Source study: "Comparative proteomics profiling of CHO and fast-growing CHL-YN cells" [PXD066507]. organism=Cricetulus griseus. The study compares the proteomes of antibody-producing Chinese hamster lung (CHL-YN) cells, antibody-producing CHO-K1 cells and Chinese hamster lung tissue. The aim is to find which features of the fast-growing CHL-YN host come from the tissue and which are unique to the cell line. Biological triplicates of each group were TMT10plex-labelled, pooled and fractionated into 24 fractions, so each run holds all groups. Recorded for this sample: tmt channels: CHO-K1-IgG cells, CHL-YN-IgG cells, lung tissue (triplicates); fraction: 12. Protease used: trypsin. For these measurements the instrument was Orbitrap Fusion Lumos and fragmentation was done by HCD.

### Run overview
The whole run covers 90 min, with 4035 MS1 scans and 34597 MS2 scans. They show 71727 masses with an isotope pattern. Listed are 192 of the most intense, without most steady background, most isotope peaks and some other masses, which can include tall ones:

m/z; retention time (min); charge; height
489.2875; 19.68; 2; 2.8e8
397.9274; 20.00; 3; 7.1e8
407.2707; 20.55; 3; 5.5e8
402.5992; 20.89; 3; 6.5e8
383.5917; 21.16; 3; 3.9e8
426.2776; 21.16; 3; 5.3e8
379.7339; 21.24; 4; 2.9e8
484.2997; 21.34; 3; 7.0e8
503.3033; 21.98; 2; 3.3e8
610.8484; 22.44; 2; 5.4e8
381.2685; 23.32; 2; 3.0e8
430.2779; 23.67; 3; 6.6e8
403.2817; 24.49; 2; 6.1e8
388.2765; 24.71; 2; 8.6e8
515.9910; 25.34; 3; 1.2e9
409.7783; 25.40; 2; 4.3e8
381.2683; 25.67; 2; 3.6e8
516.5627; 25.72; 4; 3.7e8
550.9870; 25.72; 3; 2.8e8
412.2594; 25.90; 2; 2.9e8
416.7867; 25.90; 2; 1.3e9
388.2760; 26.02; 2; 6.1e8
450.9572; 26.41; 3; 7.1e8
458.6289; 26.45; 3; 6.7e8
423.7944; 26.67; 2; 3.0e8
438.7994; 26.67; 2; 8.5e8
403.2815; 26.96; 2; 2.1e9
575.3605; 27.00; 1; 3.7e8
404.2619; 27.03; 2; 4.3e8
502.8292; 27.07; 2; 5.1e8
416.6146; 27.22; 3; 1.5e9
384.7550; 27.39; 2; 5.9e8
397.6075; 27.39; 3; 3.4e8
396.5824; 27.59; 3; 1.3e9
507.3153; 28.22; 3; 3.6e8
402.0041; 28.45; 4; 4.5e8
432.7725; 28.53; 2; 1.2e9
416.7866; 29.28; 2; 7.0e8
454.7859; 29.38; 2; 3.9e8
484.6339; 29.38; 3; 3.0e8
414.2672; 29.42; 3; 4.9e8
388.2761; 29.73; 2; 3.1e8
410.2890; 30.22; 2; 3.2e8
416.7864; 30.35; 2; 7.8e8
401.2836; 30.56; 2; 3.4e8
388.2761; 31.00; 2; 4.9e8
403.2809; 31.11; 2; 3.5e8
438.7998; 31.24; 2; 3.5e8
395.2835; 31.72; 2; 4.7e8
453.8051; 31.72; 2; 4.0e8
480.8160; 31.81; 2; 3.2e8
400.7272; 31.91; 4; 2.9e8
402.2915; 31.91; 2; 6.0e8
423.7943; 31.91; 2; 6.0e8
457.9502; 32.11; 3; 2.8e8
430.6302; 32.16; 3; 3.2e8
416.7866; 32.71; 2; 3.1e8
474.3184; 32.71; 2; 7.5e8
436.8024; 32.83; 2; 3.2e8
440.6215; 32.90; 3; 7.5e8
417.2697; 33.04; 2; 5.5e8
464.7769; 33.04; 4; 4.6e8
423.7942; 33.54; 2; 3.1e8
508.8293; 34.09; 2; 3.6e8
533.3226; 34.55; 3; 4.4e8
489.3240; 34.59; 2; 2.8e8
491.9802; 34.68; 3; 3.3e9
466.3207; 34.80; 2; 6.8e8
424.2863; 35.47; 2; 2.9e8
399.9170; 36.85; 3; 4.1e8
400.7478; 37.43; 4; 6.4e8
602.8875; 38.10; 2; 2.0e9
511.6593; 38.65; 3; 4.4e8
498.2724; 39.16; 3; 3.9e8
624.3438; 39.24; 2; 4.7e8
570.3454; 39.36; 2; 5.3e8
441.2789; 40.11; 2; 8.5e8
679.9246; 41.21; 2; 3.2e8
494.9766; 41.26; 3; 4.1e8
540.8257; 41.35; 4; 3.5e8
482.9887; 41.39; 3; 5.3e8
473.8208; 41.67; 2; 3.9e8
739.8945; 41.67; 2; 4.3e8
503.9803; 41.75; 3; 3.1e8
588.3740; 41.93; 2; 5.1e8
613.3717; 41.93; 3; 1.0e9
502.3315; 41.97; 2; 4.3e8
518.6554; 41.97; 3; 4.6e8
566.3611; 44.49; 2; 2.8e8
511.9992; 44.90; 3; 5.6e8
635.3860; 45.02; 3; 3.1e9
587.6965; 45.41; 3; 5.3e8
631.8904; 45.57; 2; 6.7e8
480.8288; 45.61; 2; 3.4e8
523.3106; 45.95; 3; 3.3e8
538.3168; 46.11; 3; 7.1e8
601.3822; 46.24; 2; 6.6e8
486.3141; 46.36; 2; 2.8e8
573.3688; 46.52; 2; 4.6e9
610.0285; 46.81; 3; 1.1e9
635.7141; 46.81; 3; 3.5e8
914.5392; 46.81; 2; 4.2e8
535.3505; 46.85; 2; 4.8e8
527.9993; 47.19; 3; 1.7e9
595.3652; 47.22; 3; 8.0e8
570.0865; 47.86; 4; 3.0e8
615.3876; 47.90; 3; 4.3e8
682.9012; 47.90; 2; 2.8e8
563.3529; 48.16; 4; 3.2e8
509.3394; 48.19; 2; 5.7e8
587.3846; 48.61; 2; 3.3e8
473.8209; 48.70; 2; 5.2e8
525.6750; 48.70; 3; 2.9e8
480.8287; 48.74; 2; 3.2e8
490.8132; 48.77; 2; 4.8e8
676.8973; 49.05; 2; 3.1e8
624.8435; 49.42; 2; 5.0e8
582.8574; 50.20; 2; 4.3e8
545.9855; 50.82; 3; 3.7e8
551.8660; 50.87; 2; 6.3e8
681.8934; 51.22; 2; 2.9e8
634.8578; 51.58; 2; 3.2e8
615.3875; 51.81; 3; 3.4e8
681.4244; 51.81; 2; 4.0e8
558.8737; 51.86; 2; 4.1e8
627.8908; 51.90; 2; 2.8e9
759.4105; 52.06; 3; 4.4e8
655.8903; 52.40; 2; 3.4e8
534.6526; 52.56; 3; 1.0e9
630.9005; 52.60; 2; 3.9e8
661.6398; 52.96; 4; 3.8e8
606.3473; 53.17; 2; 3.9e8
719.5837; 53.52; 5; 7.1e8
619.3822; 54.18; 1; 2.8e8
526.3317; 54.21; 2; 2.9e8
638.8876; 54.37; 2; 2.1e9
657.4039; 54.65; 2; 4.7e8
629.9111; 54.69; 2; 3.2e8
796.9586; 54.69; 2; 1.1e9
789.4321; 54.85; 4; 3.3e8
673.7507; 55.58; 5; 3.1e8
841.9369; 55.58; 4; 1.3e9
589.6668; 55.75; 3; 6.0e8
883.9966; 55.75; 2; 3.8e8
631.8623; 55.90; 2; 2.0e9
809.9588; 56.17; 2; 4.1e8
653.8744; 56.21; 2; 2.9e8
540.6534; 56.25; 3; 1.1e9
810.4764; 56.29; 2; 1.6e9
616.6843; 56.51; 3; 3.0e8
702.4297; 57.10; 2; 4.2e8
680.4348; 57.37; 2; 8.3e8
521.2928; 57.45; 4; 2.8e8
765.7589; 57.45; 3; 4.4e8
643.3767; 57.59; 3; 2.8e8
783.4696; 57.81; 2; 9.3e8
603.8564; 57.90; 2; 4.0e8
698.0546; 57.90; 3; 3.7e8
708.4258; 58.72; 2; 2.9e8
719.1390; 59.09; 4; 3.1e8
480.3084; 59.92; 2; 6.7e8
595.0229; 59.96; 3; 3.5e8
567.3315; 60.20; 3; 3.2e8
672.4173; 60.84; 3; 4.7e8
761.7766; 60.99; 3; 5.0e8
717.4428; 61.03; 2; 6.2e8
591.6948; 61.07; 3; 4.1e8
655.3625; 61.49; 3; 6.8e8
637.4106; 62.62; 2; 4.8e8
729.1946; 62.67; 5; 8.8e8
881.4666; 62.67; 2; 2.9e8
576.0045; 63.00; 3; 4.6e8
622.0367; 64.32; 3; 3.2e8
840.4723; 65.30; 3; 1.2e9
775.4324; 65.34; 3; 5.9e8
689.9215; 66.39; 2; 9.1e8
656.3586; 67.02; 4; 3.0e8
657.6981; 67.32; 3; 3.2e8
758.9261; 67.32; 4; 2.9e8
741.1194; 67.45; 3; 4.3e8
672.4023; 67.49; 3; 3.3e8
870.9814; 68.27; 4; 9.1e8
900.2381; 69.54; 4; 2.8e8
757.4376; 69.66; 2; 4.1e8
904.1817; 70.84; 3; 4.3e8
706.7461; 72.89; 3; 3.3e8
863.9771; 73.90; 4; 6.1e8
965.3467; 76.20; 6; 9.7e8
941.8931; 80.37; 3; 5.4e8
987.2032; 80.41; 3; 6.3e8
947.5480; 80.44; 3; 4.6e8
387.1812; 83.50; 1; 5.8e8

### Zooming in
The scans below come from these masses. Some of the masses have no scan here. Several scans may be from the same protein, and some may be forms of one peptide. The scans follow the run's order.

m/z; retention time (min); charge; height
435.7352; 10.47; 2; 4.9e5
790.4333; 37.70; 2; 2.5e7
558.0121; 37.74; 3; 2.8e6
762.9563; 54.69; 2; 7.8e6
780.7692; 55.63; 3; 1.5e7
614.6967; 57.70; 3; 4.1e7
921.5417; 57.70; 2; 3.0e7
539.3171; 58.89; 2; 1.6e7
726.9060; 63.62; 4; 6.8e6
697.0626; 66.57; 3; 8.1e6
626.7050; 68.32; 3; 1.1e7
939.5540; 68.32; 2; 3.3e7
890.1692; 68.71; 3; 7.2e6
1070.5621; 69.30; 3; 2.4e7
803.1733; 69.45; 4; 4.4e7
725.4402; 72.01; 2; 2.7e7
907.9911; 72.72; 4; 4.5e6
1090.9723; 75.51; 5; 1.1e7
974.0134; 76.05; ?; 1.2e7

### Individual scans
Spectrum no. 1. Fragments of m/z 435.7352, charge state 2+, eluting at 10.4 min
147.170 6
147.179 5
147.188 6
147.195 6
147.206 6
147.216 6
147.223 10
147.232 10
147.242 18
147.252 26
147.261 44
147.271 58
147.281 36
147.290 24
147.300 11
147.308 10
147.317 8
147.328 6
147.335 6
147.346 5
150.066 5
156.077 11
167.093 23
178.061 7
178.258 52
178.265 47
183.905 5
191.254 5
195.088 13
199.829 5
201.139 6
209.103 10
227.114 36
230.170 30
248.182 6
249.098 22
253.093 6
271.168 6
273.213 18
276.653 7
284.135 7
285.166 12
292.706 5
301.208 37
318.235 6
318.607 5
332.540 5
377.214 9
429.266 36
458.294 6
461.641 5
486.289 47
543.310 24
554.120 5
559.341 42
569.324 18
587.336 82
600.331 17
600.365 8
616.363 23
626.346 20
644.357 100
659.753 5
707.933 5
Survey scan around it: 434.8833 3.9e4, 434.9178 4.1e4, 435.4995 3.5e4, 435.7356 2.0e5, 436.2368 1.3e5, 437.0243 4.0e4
Labelled peaks: 227.114 -> y2 +HA | 284.135 -> y3 +G | 301.208 -> b1 +(tmt)-A | 429.266 -> b2 +Q | 486.289 -> b3 +G | 587.336 -> b4 +T | 644.357 -> b5 +G | 209.103 -> y2-H2O | 569.324 -> b4-H2O | 626.346 -> b5-H2O | 273.213 -> a1 | 458.294 -> a3 | 559.341 -> a4 | 616.363 -> a5 | 230.170 -> tag ion
Best candidate: (tmt)-AQGTGHA
ID confidence: high, 98%
Protein: Guanylate kinase (Guk1, A0A9J7JVU2)

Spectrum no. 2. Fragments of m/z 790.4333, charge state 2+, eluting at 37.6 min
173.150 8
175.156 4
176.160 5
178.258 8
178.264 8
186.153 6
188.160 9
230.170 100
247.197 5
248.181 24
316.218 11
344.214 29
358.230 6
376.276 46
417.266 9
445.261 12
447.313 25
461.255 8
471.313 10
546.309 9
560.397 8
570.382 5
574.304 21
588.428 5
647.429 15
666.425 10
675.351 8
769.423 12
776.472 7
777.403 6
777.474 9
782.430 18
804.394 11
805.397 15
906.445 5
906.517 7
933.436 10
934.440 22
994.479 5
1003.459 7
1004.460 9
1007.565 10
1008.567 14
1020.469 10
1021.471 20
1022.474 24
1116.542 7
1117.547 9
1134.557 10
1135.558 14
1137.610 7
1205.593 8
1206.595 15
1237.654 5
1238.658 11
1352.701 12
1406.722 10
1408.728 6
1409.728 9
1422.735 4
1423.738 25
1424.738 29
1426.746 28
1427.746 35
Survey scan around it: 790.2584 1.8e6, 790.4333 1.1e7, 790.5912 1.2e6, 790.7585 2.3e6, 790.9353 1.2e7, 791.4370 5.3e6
Labelled peaks: 376.276 -> y1 +K(tmt) | 447.313 -> y2 +A | 560.397 -> y3 +L | 647.429 -> y4 +S | 776.472 -> y5 +E | 344.214 -> b1 +(tmt)-N | 445.261 -> b2 +T | 574.304 -> b3 +E | 675.351 -> b4 +T | 804.394 -> b5 +E | 933.436 -> b6 +E | 1020.469 -> b7 +S | 316.218 -> a1 | 417.266 -> a2 | 546.309 -> a3 | 230.170 -> tag ion
Best candidate: (tmt)-NTETEESLAK(tmt)
ID confidence: high, 99%
Protein: Guanylate kinase (Guk1, A0A9J7JVU2)

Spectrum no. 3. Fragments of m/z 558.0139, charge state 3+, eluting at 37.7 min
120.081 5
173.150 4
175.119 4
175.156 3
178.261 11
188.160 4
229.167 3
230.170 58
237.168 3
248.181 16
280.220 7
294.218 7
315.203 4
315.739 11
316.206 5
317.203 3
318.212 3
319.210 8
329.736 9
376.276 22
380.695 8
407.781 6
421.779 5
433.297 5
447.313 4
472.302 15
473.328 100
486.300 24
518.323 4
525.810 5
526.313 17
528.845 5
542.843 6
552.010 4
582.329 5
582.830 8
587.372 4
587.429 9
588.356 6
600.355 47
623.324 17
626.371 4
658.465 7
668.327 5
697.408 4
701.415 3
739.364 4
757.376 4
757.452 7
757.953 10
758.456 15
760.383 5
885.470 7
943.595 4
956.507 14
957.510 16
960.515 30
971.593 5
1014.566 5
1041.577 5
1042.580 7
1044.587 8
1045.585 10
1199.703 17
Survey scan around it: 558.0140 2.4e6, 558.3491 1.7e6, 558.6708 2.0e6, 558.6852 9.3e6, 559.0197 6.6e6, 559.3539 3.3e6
Labelled peaks: 376.276 -> y1 +K(tmt) | 473.328 -> y2 +P | 237.168 -> y2 2+ | 588.356 -> y3 +D | 1014.566 -> y7 | 587.429 -> b1 +(tmt)-K(tmt) | 294.218 -> b1 2+ | 658.465 -> b2 +A | 329.736 -> b2 2+ | 421.779 -> b4 2+ +PS | 971.593 -> b5 +E | 486.300 -> b5 2+ | 542.843 -> b6 2+ +I | 1199.703 -> b7 +D | 600.355 -> b7 2+ | 943.595 -> a5 | 552.010 -> parent-H2O 3+ | 230.170 -> tag ion
Best candidate: (tmt)-K(tmt)APSEIDPK(tmt)
ID confidence: high, 99%
Protein: Tetratricopeptide repeat protein 4 (I79_000996, G3GTL1)

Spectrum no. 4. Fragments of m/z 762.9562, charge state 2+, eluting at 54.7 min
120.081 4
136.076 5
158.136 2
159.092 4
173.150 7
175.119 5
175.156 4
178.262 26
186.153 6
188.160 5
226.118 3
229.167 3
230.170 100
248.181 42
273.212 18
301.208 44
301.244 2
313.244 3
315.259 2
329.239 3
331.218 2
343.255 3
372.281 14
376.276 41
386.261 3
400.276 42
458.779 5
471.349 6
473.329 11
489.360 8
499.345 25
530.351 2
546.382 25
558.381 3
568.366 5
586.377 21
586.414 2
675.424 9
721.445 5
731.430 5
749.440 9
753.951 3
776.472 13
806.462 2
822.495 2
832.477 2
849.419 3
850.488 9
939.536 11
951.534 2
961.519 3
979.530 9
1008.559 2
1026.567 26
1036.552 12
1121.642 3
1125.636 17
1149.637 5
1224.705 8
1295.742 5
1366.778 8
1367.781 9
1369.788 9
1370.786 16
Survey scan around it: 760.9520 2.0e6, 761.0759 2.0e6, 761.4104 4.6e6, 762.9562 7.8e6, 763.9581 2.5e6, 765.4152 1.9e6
Labelled peaks: 376.276 -> y1 +K(tmt) | 489.360 -> y2 +L | 546.382 -> y3 +G | 675.424 -> y4 +E | 776.472 -> y5 +T | 939.536 -> y6 +Y | 1026.567 -> y7 +S | 1125.636 -> y8 +V | 1224.705 -> y9 +V | 301.208 -> b1 +(tmt)-A | 400.276 -> b2 +V | 499.345 -> b3 +V | 586.377 -> b4 +S | 749.440 -> b5 +Y | 850.488 -> b6 +T | 979.530 -> b7 +E | 1036.552 -> b8 +G | 1149.637 -> b9 +L | 1008.559 -> y7-H2O | 568.366 -> b4-H2O | 731.430 -> b5-H2O | 832.477 -> b6-H2O | 961.519 -> b7-H2O | 273.212 -> a1 | 372.281 -> a2 | 471.349 -> a3 | 558.381 -> a4 | 721.445 -> a5 | 822.495 -> a6 | 951.534 -> a7 | 1121.642 -> a9 | 753.951 -> parent-H2O 2+ | 136.076 -> Y immonium | 230.170 -> tag ion
Best candidate: (tmt)-AVVSYTEGLK(tmt)
ID confidence: high, 99%
Protein: Tetratricopeptide repeat protein 4 (I79_000996, G3GTL1)

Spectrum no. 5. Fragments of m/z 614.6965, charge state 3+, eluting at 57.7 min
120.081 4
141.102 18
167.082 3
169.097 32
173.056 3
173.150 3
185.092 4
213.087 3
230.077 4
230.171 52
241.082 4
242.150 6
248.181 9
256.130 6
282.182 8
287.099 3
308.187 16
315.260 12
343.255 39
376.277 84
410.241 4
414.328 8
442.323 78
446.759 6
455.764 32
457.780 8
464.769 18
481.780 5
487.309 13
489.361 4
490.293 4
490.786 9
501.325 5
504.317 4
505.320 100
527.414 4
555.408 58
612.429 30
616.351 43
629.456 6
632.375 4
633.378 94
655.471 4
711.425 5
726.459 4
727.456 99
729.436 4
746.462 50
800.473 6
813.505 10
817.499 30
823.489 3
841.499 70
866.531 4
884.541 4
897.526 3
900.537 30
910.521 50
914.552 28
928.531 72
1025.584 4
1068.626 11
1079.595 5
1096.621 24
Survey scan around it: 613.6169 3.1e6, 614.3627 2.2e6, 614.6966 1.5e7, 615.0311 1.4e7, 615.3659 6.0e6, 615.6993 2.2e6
Labelled peaks: 376.277 -> y1 +K(tmt) | 505.320 -> y2 +E | 633.378 -> y3 +Q | 746.462 -> y4 +L | 817.499 -> y5 +A | 914.552 -> y6 +P | 457.780 -> y6 2+ | 343.255 -> b1 +(tmt)-L | 442.323 -> b2 +V | 555.408 -> b3 +L | 612.429 -> b4 +G | 727.456 -> b5 +D | 841.499 -> b6 +N | 928.531 -> b7 +S | 1025.584 -> b8 +P | 1096.621 -> b9 +A | 487.309 -> y2-H2O | 616.351 -> y3-NH3 | 308.187 -> y3-H2O 2+ | 729.436 -> y4-NH3 | 800.473 -> y5-NH3 | 897.526 -> y6-NH3 | 823.489 -> b6-H2O | 910.521 -> b7-H2O | 1079.595 -> b9-NH3 | 315.260 -> a1 | 414.328 -> a2 | 527.414 -> a3 | 813.505 -> a6 | 900.537 -> a7 | 1068.626 -> a9 | 141.102 -> internal PA-CO | 167.082 -> internal SP-H2O | 169.097 -> internal PA | 173.056 -> internal GD | 185.092 -> internal SP | 230.077 -> internal DN | 242.150 -> internal LQ | 256.130 -> internal SPA | 282.182 -> internal PAL | 287.099 -> internal GDN | 410.241 -> internal PALQ | 230.171 -> tag ion
Best candidate: (tmt)-LVLGDNSPALQEK(tmt)
ID confidence: high, 99%
Protein: Aspartate aminotransferase (Got1, G3GZZ0)

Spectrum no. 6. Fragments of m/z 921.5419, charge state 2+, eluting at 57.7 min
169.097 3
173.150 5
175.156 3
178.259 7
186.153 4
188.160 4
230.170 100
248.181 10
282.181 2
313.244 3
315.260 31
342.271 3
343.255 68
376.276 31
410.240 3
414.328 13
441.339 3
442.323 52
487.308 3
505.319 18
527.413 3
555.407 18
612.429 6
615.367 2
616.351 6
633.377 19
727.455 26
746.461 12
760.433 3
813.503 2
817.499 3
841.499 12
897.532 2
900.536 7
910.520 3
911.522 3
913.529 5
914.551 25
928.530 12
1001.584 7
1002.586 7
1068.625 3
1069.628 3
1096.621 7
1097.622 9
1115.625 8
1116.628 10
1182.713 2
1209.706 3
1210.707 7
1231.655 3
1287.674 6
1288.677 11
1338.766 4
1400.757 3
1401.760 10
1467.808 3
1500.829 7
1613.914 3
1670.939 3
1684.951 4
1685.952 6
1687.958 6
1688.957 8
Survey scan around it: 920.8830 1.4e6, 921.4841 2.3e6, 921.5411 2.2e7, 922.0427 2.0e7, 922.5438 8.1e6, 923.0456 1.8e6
Same neutral mass as scan 5, in a different charge state and at about the same time. The peaks in common include that scan's b7, b9, y1, y2, y3, y4, y5 and y6.
Labelled peaks: 376.276 -> y1 +K(tmt) | 505.319 -> y2 +E | 633.377 -> y3 +Q | 746.461 -> y4 +L | 817.499 -> y5 +A | 914.551 -> y6 +P | 1001.584 -> y7 +S | 1115.625 -> y8 +N | 1287.674 -> y10 +GD | 1400.757 -> y11 +L | 343.255 -> b1 +(tmt)-L | 442.323 -> b2 +V | 555.407 -> b3 +L | 612.429 -> b4 +G | 727.455 -> b5 +D | 841.499 -> b6 +N | 928.530 -> b7 +S | 1096.621 -> b9 +PA | 1209.706 -> b10 +L | 487.308 -> y2-H2O | 615.367 -> y3-H2O | 616.351 -> y3-NH3 | 897.532 -> y6-NH3 | 1097.622 -> y8-H2O | 910.520 -> b7-H2O | 315.260 -> a1 | 414.328 -> a2 | 527.413 -> a3 | 813.503 -> a6 | 900.536 -> a7 | 1068.625 -> a9 | 169.097 -> internal PA | 282.181 -> internal PAL | 410.240 -> internal PALQ | 230.170 -> tag ion | 911.522 -> b7-H2O M+1 | 1002.586 -> y7 M+1 | 1116.628 -> y8 M+1
Best candidate: (tmt)-LVLGDNSPALQEK(tmt)
ID confidence: high, 99%
Protein: Aspartate aminotransferase (Got1, G3GZZ0)

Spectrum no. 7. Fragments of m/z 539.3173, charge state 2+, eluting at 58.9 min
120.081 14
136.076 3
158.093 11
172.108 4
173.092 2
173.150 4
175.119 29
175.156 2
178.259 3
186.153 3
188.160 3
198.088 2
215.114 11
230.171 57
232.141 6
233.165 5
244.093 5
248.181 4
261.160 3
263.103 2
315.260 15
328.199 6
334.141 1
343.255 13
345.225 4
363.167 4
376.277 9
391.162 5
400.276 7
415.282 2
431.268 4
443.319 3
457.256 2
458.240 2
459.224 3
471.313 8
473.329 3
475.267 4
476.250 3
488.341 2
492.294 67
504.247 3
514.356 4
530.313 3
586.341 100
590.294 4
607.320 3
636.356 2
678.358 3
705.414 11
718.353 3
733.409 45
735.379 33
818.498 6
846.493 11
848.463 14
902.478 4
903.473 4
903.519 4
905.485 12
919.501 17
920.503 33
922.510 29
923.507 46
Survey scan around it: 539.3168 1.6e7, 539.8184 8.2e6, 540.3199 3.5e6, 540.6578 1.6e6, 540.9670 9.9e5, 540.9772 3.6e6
Labelled peaks: 175.119 -> y1 +R | 232.141 -> y2 +G | 345.225 -> y3 +L | 492.294 -> y4 +F | 607.320 -> y5 +D | 678.358 -> y6 +A | 735.379 -> y7 +G | 343.255 -> b1 +(tmt)-I | 400.276 -> b2 +G | 471.313 -> b3 +A | 586.341 -> b4 +D | 733.409 -> b5 +F | 846.493 -> b6 +L | 903.519 -> b7 +G | 158.093 -> y1-NH3 | 215.114 -> y2-NH3 | 328.199 -> y3-NH3 | 475.267 -> y4-NH3 | 590.294 -> y5-NH3 | 718.353 -> y7-NH3 | 315.260 -> a1 | 443.319 -> a3 | 705.414 -> a5 | 818.498 -> a6 | 530.313 -> parent-H2O 2+ | 233.165 -> internal FL-CO | 244.093 -> internal GAD | 261.160 -> internal FL | 263.103 -> internal DF | 334.141 -> internal ADF | 391.162 -> internal GADF | 120.081 -> F immonium | 230.171 -> tag ion
Best candidate: (tmt)-IGADFLGR
ID confidence: high, 98%
Protein: Aspartate aminotransferase (Got1, G3GZZ0)

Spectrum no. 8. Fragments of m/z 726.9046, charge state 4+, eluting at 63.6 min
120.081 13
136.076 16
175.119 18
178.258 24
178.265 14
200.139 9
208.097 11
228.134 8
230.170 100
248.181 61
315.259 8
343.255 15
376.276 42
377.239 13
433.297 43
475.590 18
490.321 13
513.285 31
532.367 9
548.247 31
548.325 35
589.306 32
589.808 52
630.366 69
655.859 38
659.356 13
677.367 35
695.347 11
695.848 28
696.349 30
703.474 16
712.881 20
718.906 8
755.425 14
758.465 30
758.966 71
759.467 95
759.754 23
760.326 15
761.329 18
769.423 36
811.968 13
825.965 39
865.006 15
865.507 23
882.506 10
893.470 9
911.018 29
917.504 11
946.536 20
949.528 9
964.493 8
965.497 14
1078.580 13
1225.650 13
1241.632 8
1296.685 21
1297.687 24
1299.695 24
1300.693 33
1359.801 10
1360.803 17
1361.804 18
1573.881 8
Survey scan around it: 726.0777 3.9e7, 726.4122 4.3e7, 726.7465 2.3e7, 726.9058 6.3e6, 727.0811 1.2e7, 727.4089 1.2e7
Labelled peaks: 175.119 -> y1 +R | 758.465 -> y12 2+ | 343.255 -> b1 +(tmt)-L | 630.366 -> b4 +TAD | 589.306 -> b8 2+ | 695.347 -> b10 2+ +PD | 315.259 -> a1 | 120.081 -> F immonium | 136.076 -> Y immonium | 230.170 -> tag ion
Best candidate: (tmt)-LTADFREDPDPLK(tmt)VNLGVGAYR
ID confidence: low, 60%
Other contenders: other (low, 40%)
Protein: Aspartate aminotransferase (Got1, G3GZZ0), if the peptide is right

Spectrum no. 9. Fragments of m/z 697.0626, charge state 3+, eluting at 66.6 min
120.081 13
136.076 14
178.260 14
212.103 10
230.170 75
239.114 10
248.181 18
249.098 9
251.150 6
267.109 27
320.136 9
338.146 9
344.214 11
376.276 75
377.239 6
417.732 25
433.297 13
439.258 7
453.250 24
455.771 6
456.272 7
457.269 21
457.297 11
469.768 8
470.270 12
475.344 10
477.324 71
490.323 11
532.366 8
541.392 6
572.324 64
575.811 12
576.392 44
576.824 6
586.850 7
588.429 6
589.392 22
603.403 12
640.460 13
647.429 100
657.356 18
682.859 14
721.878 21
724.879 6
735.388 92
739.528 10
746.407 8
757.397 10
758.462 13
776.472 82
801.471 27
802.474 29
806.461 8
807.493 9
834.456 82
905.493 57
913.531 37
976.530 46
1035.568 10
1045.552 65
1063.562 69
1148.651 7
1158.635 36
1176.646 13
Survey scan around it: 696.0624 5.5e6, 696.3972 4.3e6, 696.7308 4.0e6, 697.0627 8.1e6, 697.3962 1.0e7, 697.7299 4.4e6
Labelled peaks: 376.276 -> y1 +K(tmt) | 477.324 -> y2 +T | 576.392 -> y3 +V | 647.429 -> y4 +A | 776.472 -> y5 +E | 913.531 -> y6 +H | 457.269 -> y6 2+ | 344.214 -> b1 +(tmt)-N | 457.297 -> b2 +L | 572.324 -> b3 +D | 735.388 -> b4 +Y | 834.456 -> b5 +V | 905.493 -> b6 +A | 976.530 -> b7 +A | 1063.562 -> b8 +S | 1176.646 -> b9 +I | 657.356 -> b10 2+ +H | 721.878 -> b11 2+ +E | 757.397 -> b12 2+ +A | 758.462 -> y5-H2O | 1045.552 -> b8-H2O | 1158.635 -> b9-H2O | 806.461 -> a5 | 1035.568 -> a8 | 1148.651 -> a9 | 239.114 -> internal HE-CO | 249.098 -> internal HE-H2O | 251.150 -> internal IH | 267.109 -> internal HE | 320.136 -> internal HEA-H2O | 338.146 -> internal HEA | 136.076 -> Y immonium | 230.170 -> tag ion
Best candidate: (tmt)-NLDYVAASIHEAVTK(tmt)
ID confidence: high, 99%
Protein: Aspartate aminotransferase (Got1, G3GZZ0)

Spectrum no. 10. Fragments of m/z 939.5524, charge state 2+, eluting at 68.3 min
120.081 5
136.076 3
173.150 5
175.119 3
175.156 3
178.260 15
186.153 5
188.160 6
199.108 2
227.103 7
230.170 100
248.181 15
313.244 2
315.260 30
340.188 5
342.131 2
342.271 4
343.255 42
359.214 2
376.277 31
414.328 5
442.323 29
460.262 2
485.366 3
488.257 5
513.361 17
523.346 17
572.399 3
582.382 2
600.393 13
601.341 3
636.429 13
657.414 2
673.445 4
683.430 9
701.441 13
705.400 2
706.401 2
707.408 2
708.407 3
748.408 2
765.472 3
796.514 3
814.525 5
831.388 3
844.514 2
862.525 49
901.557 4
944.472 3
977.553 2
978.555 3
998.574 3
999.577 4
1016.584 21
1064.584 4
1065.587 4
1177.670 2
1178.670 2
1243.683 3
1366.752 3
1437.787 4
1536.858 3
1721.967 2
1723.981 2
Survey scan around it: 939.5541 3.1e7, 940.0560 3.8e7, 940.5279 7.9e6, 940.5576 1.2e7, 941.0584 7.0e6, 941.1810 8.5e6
Labelled peaks: 376.277 -> y1 +K(tmt) | 523.346 -> y2 +F | 636.429 -> y3 +L | 765.472 -> y4 +E | 862.525 -> y5 +P | 977.553 -> y6 +D | 1064.584 -> y7 +S | 1177.670 -> y8 +L | 343.255 -> b1 +(tmt)-I | 442.323 -> b2 +V | 513.361 -> b3 +A | 600.393 -> b4 +S | 701.441 -> b5 +T | 814.525 -> b6 +L | 901.557 -> b7 +S | 1016.584 -> b8 +D | 844.514 -> y5-H2O | 582.382 -> b4-H2O | 683.430 -> b5-H2O | 796.514 -> b6-H2O | 998.574 -> b8-H2O | 315.260 -> a1 | 414.328 -> a2 | 485.366 -> a3 | 572.399 -> a4 | 673.445 -> a5 | 199.108 -> internal PE-CO | 227.103 -> internal PE | 340.188 -> internal PEL | 342.131 -> internal DPE | 120.081 -> F immonium | 230.170 -> tag ion | 999.577 -> b8-H2O M+1 | 1065.587 -> y7 M+1 | 1178.670 -> y8 M+1
Best candidate: (tmt)-IVASTLSDPELFK(tmt)
ID confidence: high, 99%
Protein: Aspartate aminotransferase (Got1, G3GZZ0)

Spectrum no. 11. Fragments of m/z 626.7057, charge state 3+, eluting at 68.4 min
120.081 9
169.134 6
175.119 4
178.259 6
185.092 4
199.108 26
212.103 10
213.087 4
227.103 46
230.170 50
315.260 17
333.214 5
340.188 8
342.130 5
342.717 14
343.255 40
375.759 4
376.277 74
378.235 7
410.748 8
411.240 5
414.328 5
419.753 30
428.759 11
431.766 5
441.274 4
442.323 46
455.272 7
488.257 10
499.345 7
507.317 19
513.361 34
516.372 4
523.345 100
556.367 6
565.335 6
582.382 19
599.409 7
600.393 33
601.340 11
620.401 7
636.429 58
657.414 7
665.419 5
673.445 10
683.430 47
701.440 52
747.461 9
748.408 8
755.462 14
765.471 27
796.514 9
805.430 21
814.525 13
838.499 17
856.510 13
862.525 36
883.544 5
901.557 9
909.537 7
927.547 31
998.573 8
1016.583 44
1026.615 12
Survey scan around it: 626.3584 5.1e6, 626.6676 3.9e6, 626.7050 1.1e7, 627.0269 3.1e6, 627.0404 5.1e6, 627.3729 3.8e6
Same neutral mass as scan 10, at another charge and at about the same time. The peaks in common include that scan's b6, b7, b8, y1, y2, y3, y4 and y5.
Labelled peaks: 376.277 -> y1 +K(tmt) | 523.345 -> y2 +F | 636.429 -> y3 +L | 765.471 -> y4 +E | 862.525 -> y5 +P | 431.766 -> y5 2+ | 343.255 -> b1 +(tmt)-I | 442.323 -> b2 +V | 513.361 -> b3 +A | 600.393 -> b4 +S | 701.440 -> b5 +T | 814.525 -> b6 +L | 901.557 -> b7 +S | 1016.583 -> b8 +D | 747.461 -> y4-H2O | 582.382 -> b4-H2O | 683.430 -> b5-H2O | 796.514 -> b6-H2O | 883.544 -> b7-H2O | 998.573 -> b8-H2O | 315.260 -> a1 | 414.328 -> a2 | 673.445 -> a5 | 185.092 -> internal DP-CO | 199.108 -> internal PE-CO | 213.087 -> internal DP | 227.103 -> internal PE | 340.188 -> internal PEL | 342.130 -> internal DPE | 120.081 -> F immonium | 230.170 -> tag ion
Best candidate: (tmt)-IVASTLSDPELFK(tmt)
ID confidence: high, 99%
Protein: Aspartate aminotransferase (Got1, G3GZZ0)

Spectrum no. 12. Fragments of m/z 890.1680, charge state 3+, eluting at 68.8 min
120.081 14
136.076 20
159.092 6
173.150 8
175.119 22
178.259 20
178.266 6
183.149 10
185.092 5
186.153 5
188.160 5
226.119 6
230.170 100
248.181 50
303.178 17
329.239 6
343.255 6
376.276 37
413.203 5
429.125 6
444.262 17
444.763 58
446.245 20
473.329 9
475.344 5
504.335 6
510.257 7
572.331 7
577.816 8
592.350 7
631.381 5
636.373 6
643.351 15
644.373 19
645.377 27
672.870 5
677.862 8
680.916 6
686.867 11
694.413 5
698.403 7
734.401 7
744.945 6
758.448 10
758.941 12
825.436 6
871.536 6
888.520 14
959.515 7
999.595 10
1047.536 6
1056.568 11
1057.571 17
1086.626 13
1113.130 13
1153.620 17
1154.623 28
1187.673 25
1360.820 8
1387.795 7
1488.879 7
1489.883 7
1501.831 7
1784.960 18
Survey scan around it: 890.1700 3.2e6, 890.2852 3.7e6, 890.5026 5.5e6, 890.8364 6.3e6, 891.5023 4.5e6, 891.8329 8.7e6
Labelled peaks: 175.119 -> y1 +R | 303.178 -> y2 +Q | 644.373 -> y5 +VLE | 959.515 -> y8 +SLD | 1056.568 -> y9 +P | 1153.620 -> y10 +P | 734.401 -> y13 2+ +SVQ | 446.245 -> b2 +(tmt)-TD | 694.413 -> b10 2+ | 758.448 -> b11 2+ +Q | 698.403 -> b4-NH3 | 592.350 -> b8-H2O 2+ | 413.203 -> internal PSLD | 510.257 -> internal PPSLD | 136.076 -> Y immonium | 230.170 -> tag ion
Best candidate: (tmt)-TDLRPIYISVQPPSLDVLEQR
ID confidence: fairly high, 90%
Protein: Guanylate kinase (Guk1, A0A9J7JVU2)

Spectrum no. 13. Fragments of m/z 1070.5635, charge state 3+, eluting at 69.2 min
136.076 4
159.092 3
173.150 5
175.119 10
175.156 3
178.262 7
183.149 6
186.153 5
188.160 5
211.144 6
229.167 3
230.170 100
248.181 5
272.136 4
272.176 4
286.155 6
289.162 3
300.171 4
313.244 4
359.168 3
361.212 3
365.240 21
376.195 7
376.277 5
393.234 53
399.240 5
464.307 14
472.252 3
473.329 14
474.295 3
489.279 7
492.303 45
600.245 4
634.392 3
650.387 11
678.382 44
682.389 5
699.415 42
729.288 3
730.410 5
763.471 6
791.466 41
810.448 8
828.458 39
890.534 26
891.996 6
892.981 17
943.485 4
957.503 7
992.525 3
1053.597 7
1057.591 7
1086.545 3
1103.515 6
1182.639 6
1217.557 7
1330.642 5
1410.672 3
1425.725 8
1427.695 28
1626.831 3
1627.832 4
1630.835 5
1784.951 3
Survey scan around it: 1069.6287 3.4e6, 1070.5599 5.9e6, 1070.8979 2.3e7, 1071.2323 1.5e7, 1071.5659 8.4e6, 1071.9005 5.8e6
Labelled peaks: 175.119 -> y1 +R | 289.162 -> y2 +N | 376.195 -> y3 +S | 489.279 -> y4 +L | 699.415 -> y6 +PI | 828.458 -> y7 +E | 943.485 -> y8 +D | 1103.515 -> y9 +C(cam) | 1217.557 -> y10 +N | 1330.642 -> y11 +L | 1427.695 -> y12 +P | 1784.951 -> y13 +K(tmt) | 892.981 -> y13 2+ | 393.234 -> b1 +(tmt)-Y | 492.303 -> b2 +V | 678.382 -> b3 +W | 791.466 -> b4 +L | 890.534 -> b5 +V | 1053.597 -> b6 +Y | 1182.639 -> b7 +E | 1425.725 -> b9 +QD | 891.996 -> b10 2+ +K(tmt) | 272.136 -> y2-NH3 | 359.168 -> y3-NH3 | 682.389 -> y6-NH3 | 810.448 -> y7-H2O | 1410.672 -> y12-NH3 | 474.295 -> b2-H2O | 365.240 -> a1 | 464.307 -> a2 | 650.387 -> a3 | 763.471 -> a4 | 183.149 -> internal PL-CO | 211.144 -> internal PL | 272.176 -> internal WL-CO | 286.155 -> internal VW | 300.171 -> internal WL | 399.240 -> internal VWL | 600.245 -> internal PLNC(cam)D | 729.288 -> internal PLNC(cam)DE | 136.076 -> Y immonium | 159.092 -> W immonium | 230.170 -> tag ion
Best candidate: (tmt)-YVWLVYEQDK(tmt)PLNC(cam)DEPILSNR
ID confidence: high, 99%
Protein: Phosphatidylethanolamine-binding protein 1 (Pebp1, A0A8C2MPJ6)

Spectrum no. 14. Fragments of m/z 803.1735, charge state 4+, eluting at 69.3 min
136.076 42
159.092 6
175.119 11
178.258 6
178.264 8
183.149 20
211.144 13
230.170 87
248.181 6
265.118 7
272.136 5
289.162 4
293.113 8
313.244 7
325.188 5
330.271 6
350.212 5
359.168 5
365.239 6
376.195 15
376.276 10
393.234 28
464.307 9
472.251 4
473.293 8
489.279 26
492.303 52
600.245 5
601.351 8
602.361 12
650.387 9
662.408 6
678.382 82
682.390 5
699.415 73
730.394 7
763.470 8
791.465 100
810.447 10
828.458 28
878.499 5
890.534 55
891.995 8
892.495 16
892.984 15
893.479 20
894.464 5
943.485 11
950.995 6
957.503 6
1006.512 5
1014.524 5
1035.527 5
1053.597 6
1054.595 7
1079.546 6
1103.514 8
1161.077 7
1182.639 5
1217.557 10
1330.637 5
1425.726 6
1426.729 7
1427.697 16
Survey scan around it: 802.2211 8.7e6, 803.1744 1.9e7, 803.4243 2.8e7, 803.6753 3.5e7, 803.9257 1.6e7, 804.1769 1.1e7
Same neutral mass as scan 13, at another charge and at about the same time. Recurring here: scan 13's y6, y7, y8, y9, y10, y11, y12 and y13 2+.
Labelled peaks: 175.119 -> y1 +R | 289.162 -> y2 +N | 376.195 -> y3 +S | 489.279 -> y4 +L | 602.361 -> y5 +I | 699.415 -> y6 +P | 350.212 -> y6 2+ | 828.458 -> y7 +E | 943.485 -> y8 +D | 472.251 -> y8 2+ | 1103.514 -> y9 +C(cam) | 1217.557 -> y10 +N | 1330.637 -> y11 +L | 1427.697 -> y12 +P | 892.984 -> y13 2+ +K(tmt) | 1014.524 -> y15 2+ +QD | 393.234 -> b1 +(tmt)-Y | 492.303 -> b2 +V | 678.382 -> b3 +W | 791.465 -> b4 +L | 890.534 -> b5 +V | 1053.597 -> b6 +Y | 1182.639 -> b7 +E | 1425.726 -> b9 +QD | 891.995 -> b10 2+ +K(tmt) | 272.136 -> y2-NH3 | 359.168 -> y3-NH3 | 682.390 -> y6-NH3 | 810.447 -> y7-H2O | 365.239 -> a1 | 464.307 -> a2 | 650.387 -> a3 | 763.470 -> a4 | 183.149 -> internal PL-CO | 211.144 -> internal PL | 265.118 -> internal YE-CO | 293.113 -> internal YE | 325.188 -> internal PLN | 473.293 -> internal DK(tmt) | 600.245 -> internal PLNC(cam)D | 601.351 -> internal QDK(tmt) | 730.394 -> internal EQDK(tmt) | 136.076 -> Y immonium | 159.092 -> W immonium | 230.170 -> tag ion | 892.495 -> b10 2+ M+1 | 893.479 -> y13 2+ M+1 | 1054.595 -> b6 M+1 | 1426.729 -> b9 M+1
Best candidate: (tmt)-YVWLVYEQDK(tmt)PLNC(cam)DEPILSNR
ID confidence: high, 99%
Protein: Phosphatidylethanolamine-binding protein 1 (Pebp1, A0A8C2MPJ6)

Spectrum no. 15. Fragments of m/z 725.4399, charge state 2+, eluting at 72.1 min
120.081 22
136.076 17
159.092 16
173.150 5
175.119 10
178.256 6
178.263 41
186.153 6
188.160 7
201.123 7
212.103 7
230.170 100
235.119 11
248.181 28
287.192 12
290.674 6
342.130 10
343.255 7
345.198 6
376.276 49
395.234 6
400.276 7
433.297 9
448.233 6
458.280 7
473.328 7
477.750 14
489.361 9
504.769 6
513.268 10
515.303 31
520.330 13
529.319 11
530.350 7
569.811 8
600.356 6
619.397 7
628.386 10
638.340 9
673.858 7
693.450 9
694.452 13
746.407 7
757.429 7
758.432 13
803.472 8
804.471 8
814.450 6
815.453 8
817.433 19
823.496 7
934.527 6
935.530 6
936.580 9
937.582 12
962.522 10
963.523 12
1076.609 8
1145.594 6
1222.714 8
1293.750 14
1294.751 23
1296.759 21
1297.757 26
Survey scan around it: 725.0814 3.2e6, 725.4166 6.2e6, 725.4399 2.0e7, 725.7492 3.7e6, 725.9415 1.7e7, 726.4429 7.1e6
Labelled peaks: 376.276 -> y1 +K(tmt) | 489.361 -> y2 +L | 693.450 -> y4 +GF | 287.192 -> b1 +(tmt)-G | 400.276 -> b2 +L | 515.303 -> b3 +D | 628.386 -> b4 +L | 757.429 -> b5 +E | 814.450 -> b6 +G | 619.397 -> y3-NH3 | 120.081 -> F immonium | 230.170 -> tag ion
Best candidate: (tmt)-GLDLEGFLK(tmt)
ID confidence: high, 99%
Protein: Aspartate aminotransferase (Got1, G3GZZ0)

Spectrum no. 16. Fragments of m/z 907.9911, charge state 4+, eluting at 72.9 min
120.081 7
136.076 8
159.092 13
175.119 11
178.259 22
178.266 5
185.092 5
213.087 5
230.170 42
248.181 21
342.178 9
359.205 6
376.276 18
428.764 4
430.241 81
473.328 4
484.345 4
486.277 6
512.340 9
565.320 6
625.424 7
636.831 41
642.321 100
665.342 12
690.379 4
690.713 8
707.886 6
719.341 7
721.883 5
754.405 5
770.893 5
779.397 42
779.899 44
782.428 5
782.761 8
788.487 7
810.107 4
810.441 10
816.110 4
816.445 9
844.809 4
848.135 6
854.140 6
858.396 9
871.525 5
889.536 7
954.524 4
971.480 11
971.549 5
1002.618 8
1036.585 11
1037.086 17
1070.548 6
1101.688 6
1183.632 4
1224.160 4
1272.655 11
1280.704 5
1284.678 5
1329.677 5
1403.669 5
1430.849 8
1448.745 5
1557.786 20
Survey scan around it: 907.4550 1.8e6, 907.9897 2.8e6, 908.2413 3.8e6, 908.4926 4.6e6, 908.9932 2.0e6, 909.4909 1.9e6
Labelled peaks: 175.119 -> y1 +R | 359.205 -> y3 +PS | 430.241 -> y4 +A | 642.321 -> y6 +PD | 858.396 -> y8 +TD | 971.480 -> y9 +L | 1070.548 -> y10 +V | 1183.632 -> y11 +L | 1284.678 -> y12 +T | 1036.585 -> y17 2+ | 971.549 -> b7 | 486.277 -> b7 2+ | 1272.655 -> b9 +WD | 636.831 -> b9 2+ | 1329.677 -> b10 +G | 665.342 -> b10 2+ | 721.883 -> b11 2+ +L | 1557.786 -> b12 +D | 779.397 -> b12 2+ | 690.379 -> b15 3+ +PGK(tmt) | 782.428 -> b17 3+ +LY | 816.110 -> b18 3+ +T | 342.178 -> y3-NH3 | 754.405 -> b5-NH3 | 954.524 -> b7-NH3 | 185.092 -> internal PS | 213.087 -> internal DP | 512.340 -> internal PGK(tmt) | 625.424 -> internal PGK(tmt)L | 788.487 -> internal PGK(tmt)LY | 889.536 -> internal PGK(tmt)LYT | 136.076 -> Y immonium | 159.092 -> W immonium | 230.170 -> tag ion | 690.713 -> b15 3+ M+1 | 779.899 -> b12 2+ M+1 | 782.761 -> b17 3+ M+1 | 816.445 -> b18 3+ M+1 | 1037.086 -> y17 2+ M+1
Best candidate: (tmt)-NRPSSISWDGLDPGK(tmt)LYTLVLTDPDAPSR
ID confidence: high, 99%
Protein: Phosphatidylethanolamine-binding protein 1 (Pebp1, A0A8C2MPJ6)

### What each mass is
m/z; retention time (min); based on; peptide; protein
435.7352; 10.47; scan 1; (tmt)-AQGTGHA; Guk1
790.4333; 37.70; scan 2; (tmt)-NTETEESLAK(tmt); Guk1
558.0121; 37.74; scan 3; (tmt)-K(tmt)APSEIDPK(tmt); Tetratricopeptide repeat protein 4 (G3GTL1)
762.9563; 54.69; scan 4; (tmt)-AVVSYTEGLK(tmt); Tetratricopeptide repeat protein 4 (G3GTL1)
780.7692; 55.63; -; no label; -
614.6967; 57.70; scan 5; (tmt)-LVLGDNSPALQEK(tmt); Got1
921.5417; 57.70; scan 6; (tmt)-LVLGDNSPALQEK(tmt); Got1
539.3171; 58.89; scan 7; (tmt)-IGADFLGR; Got1
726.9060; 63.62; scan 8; (tmt)-LTADFREDPDPLK(tmt)VNLGVGAYR (uncertain); Got1, if the peptide is right
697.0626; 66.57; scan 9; (tmt)-NLDYVAASIHEAVTK(tmt); Got1
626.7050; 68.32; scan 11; (tmt)-IVASTLSDPELFK(tmt); Got1
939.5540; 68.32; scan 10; (tmt)-IVASTLSDPELFK(tmt); Got1
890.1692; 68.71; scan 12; (tmt)-TDLRPIYISVQPPSLDVLEQR; Guk1
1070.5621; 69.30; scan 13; (tmt)-YVWLVYEQDK(tmt)PLNC(cam)DEPILSNR; Pebp1
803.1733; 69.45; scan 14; (tmt)-YVWLVYEQDK(tmt)PLNC(cam)DEPILSNR; Pebp1
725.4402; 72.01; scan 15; (tmt)-GLDLEGFLK(tmt); Got1
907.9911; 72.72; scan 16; (tmt)-NRPSSISWDGLDPGK(tmt)LYTLVLTDPDAPSR; Pebp1
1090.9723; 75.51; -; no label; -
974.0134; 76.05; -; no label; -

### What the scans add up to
- Scans 1, 2 and 12: 3 peptides of Guanylate kinase (Guk1, A0A9J7JVU2). These scans cover residues 134-154, 159-168 and 216-222 of its 222 residues.
- Scans 3 and 4: 2 peptides of Tetratricopeptide repeat protein 4 (I79_000996, G3GTL1). These scans cover residues 48-56 and 98-107 of its 406 residues.
- Scans 5, 6, 7, 9, 10, 11 and 15: 5 peptides of Aspartate aminotransferase (Got1, G3GZZ0). These scans cover residues 87-99, 115-122, 168-176, 306-318 and 397-411 of its 413 residues. Scan 8 may belong here too.
- Scans 13, 14 and 16: 2 peptides of Phosphatidylethanolamine-binding protein 1 (Pebp1, A0A8C2MPJ6). These scans cover residues 48-76 and 140-161 of its 207 residues.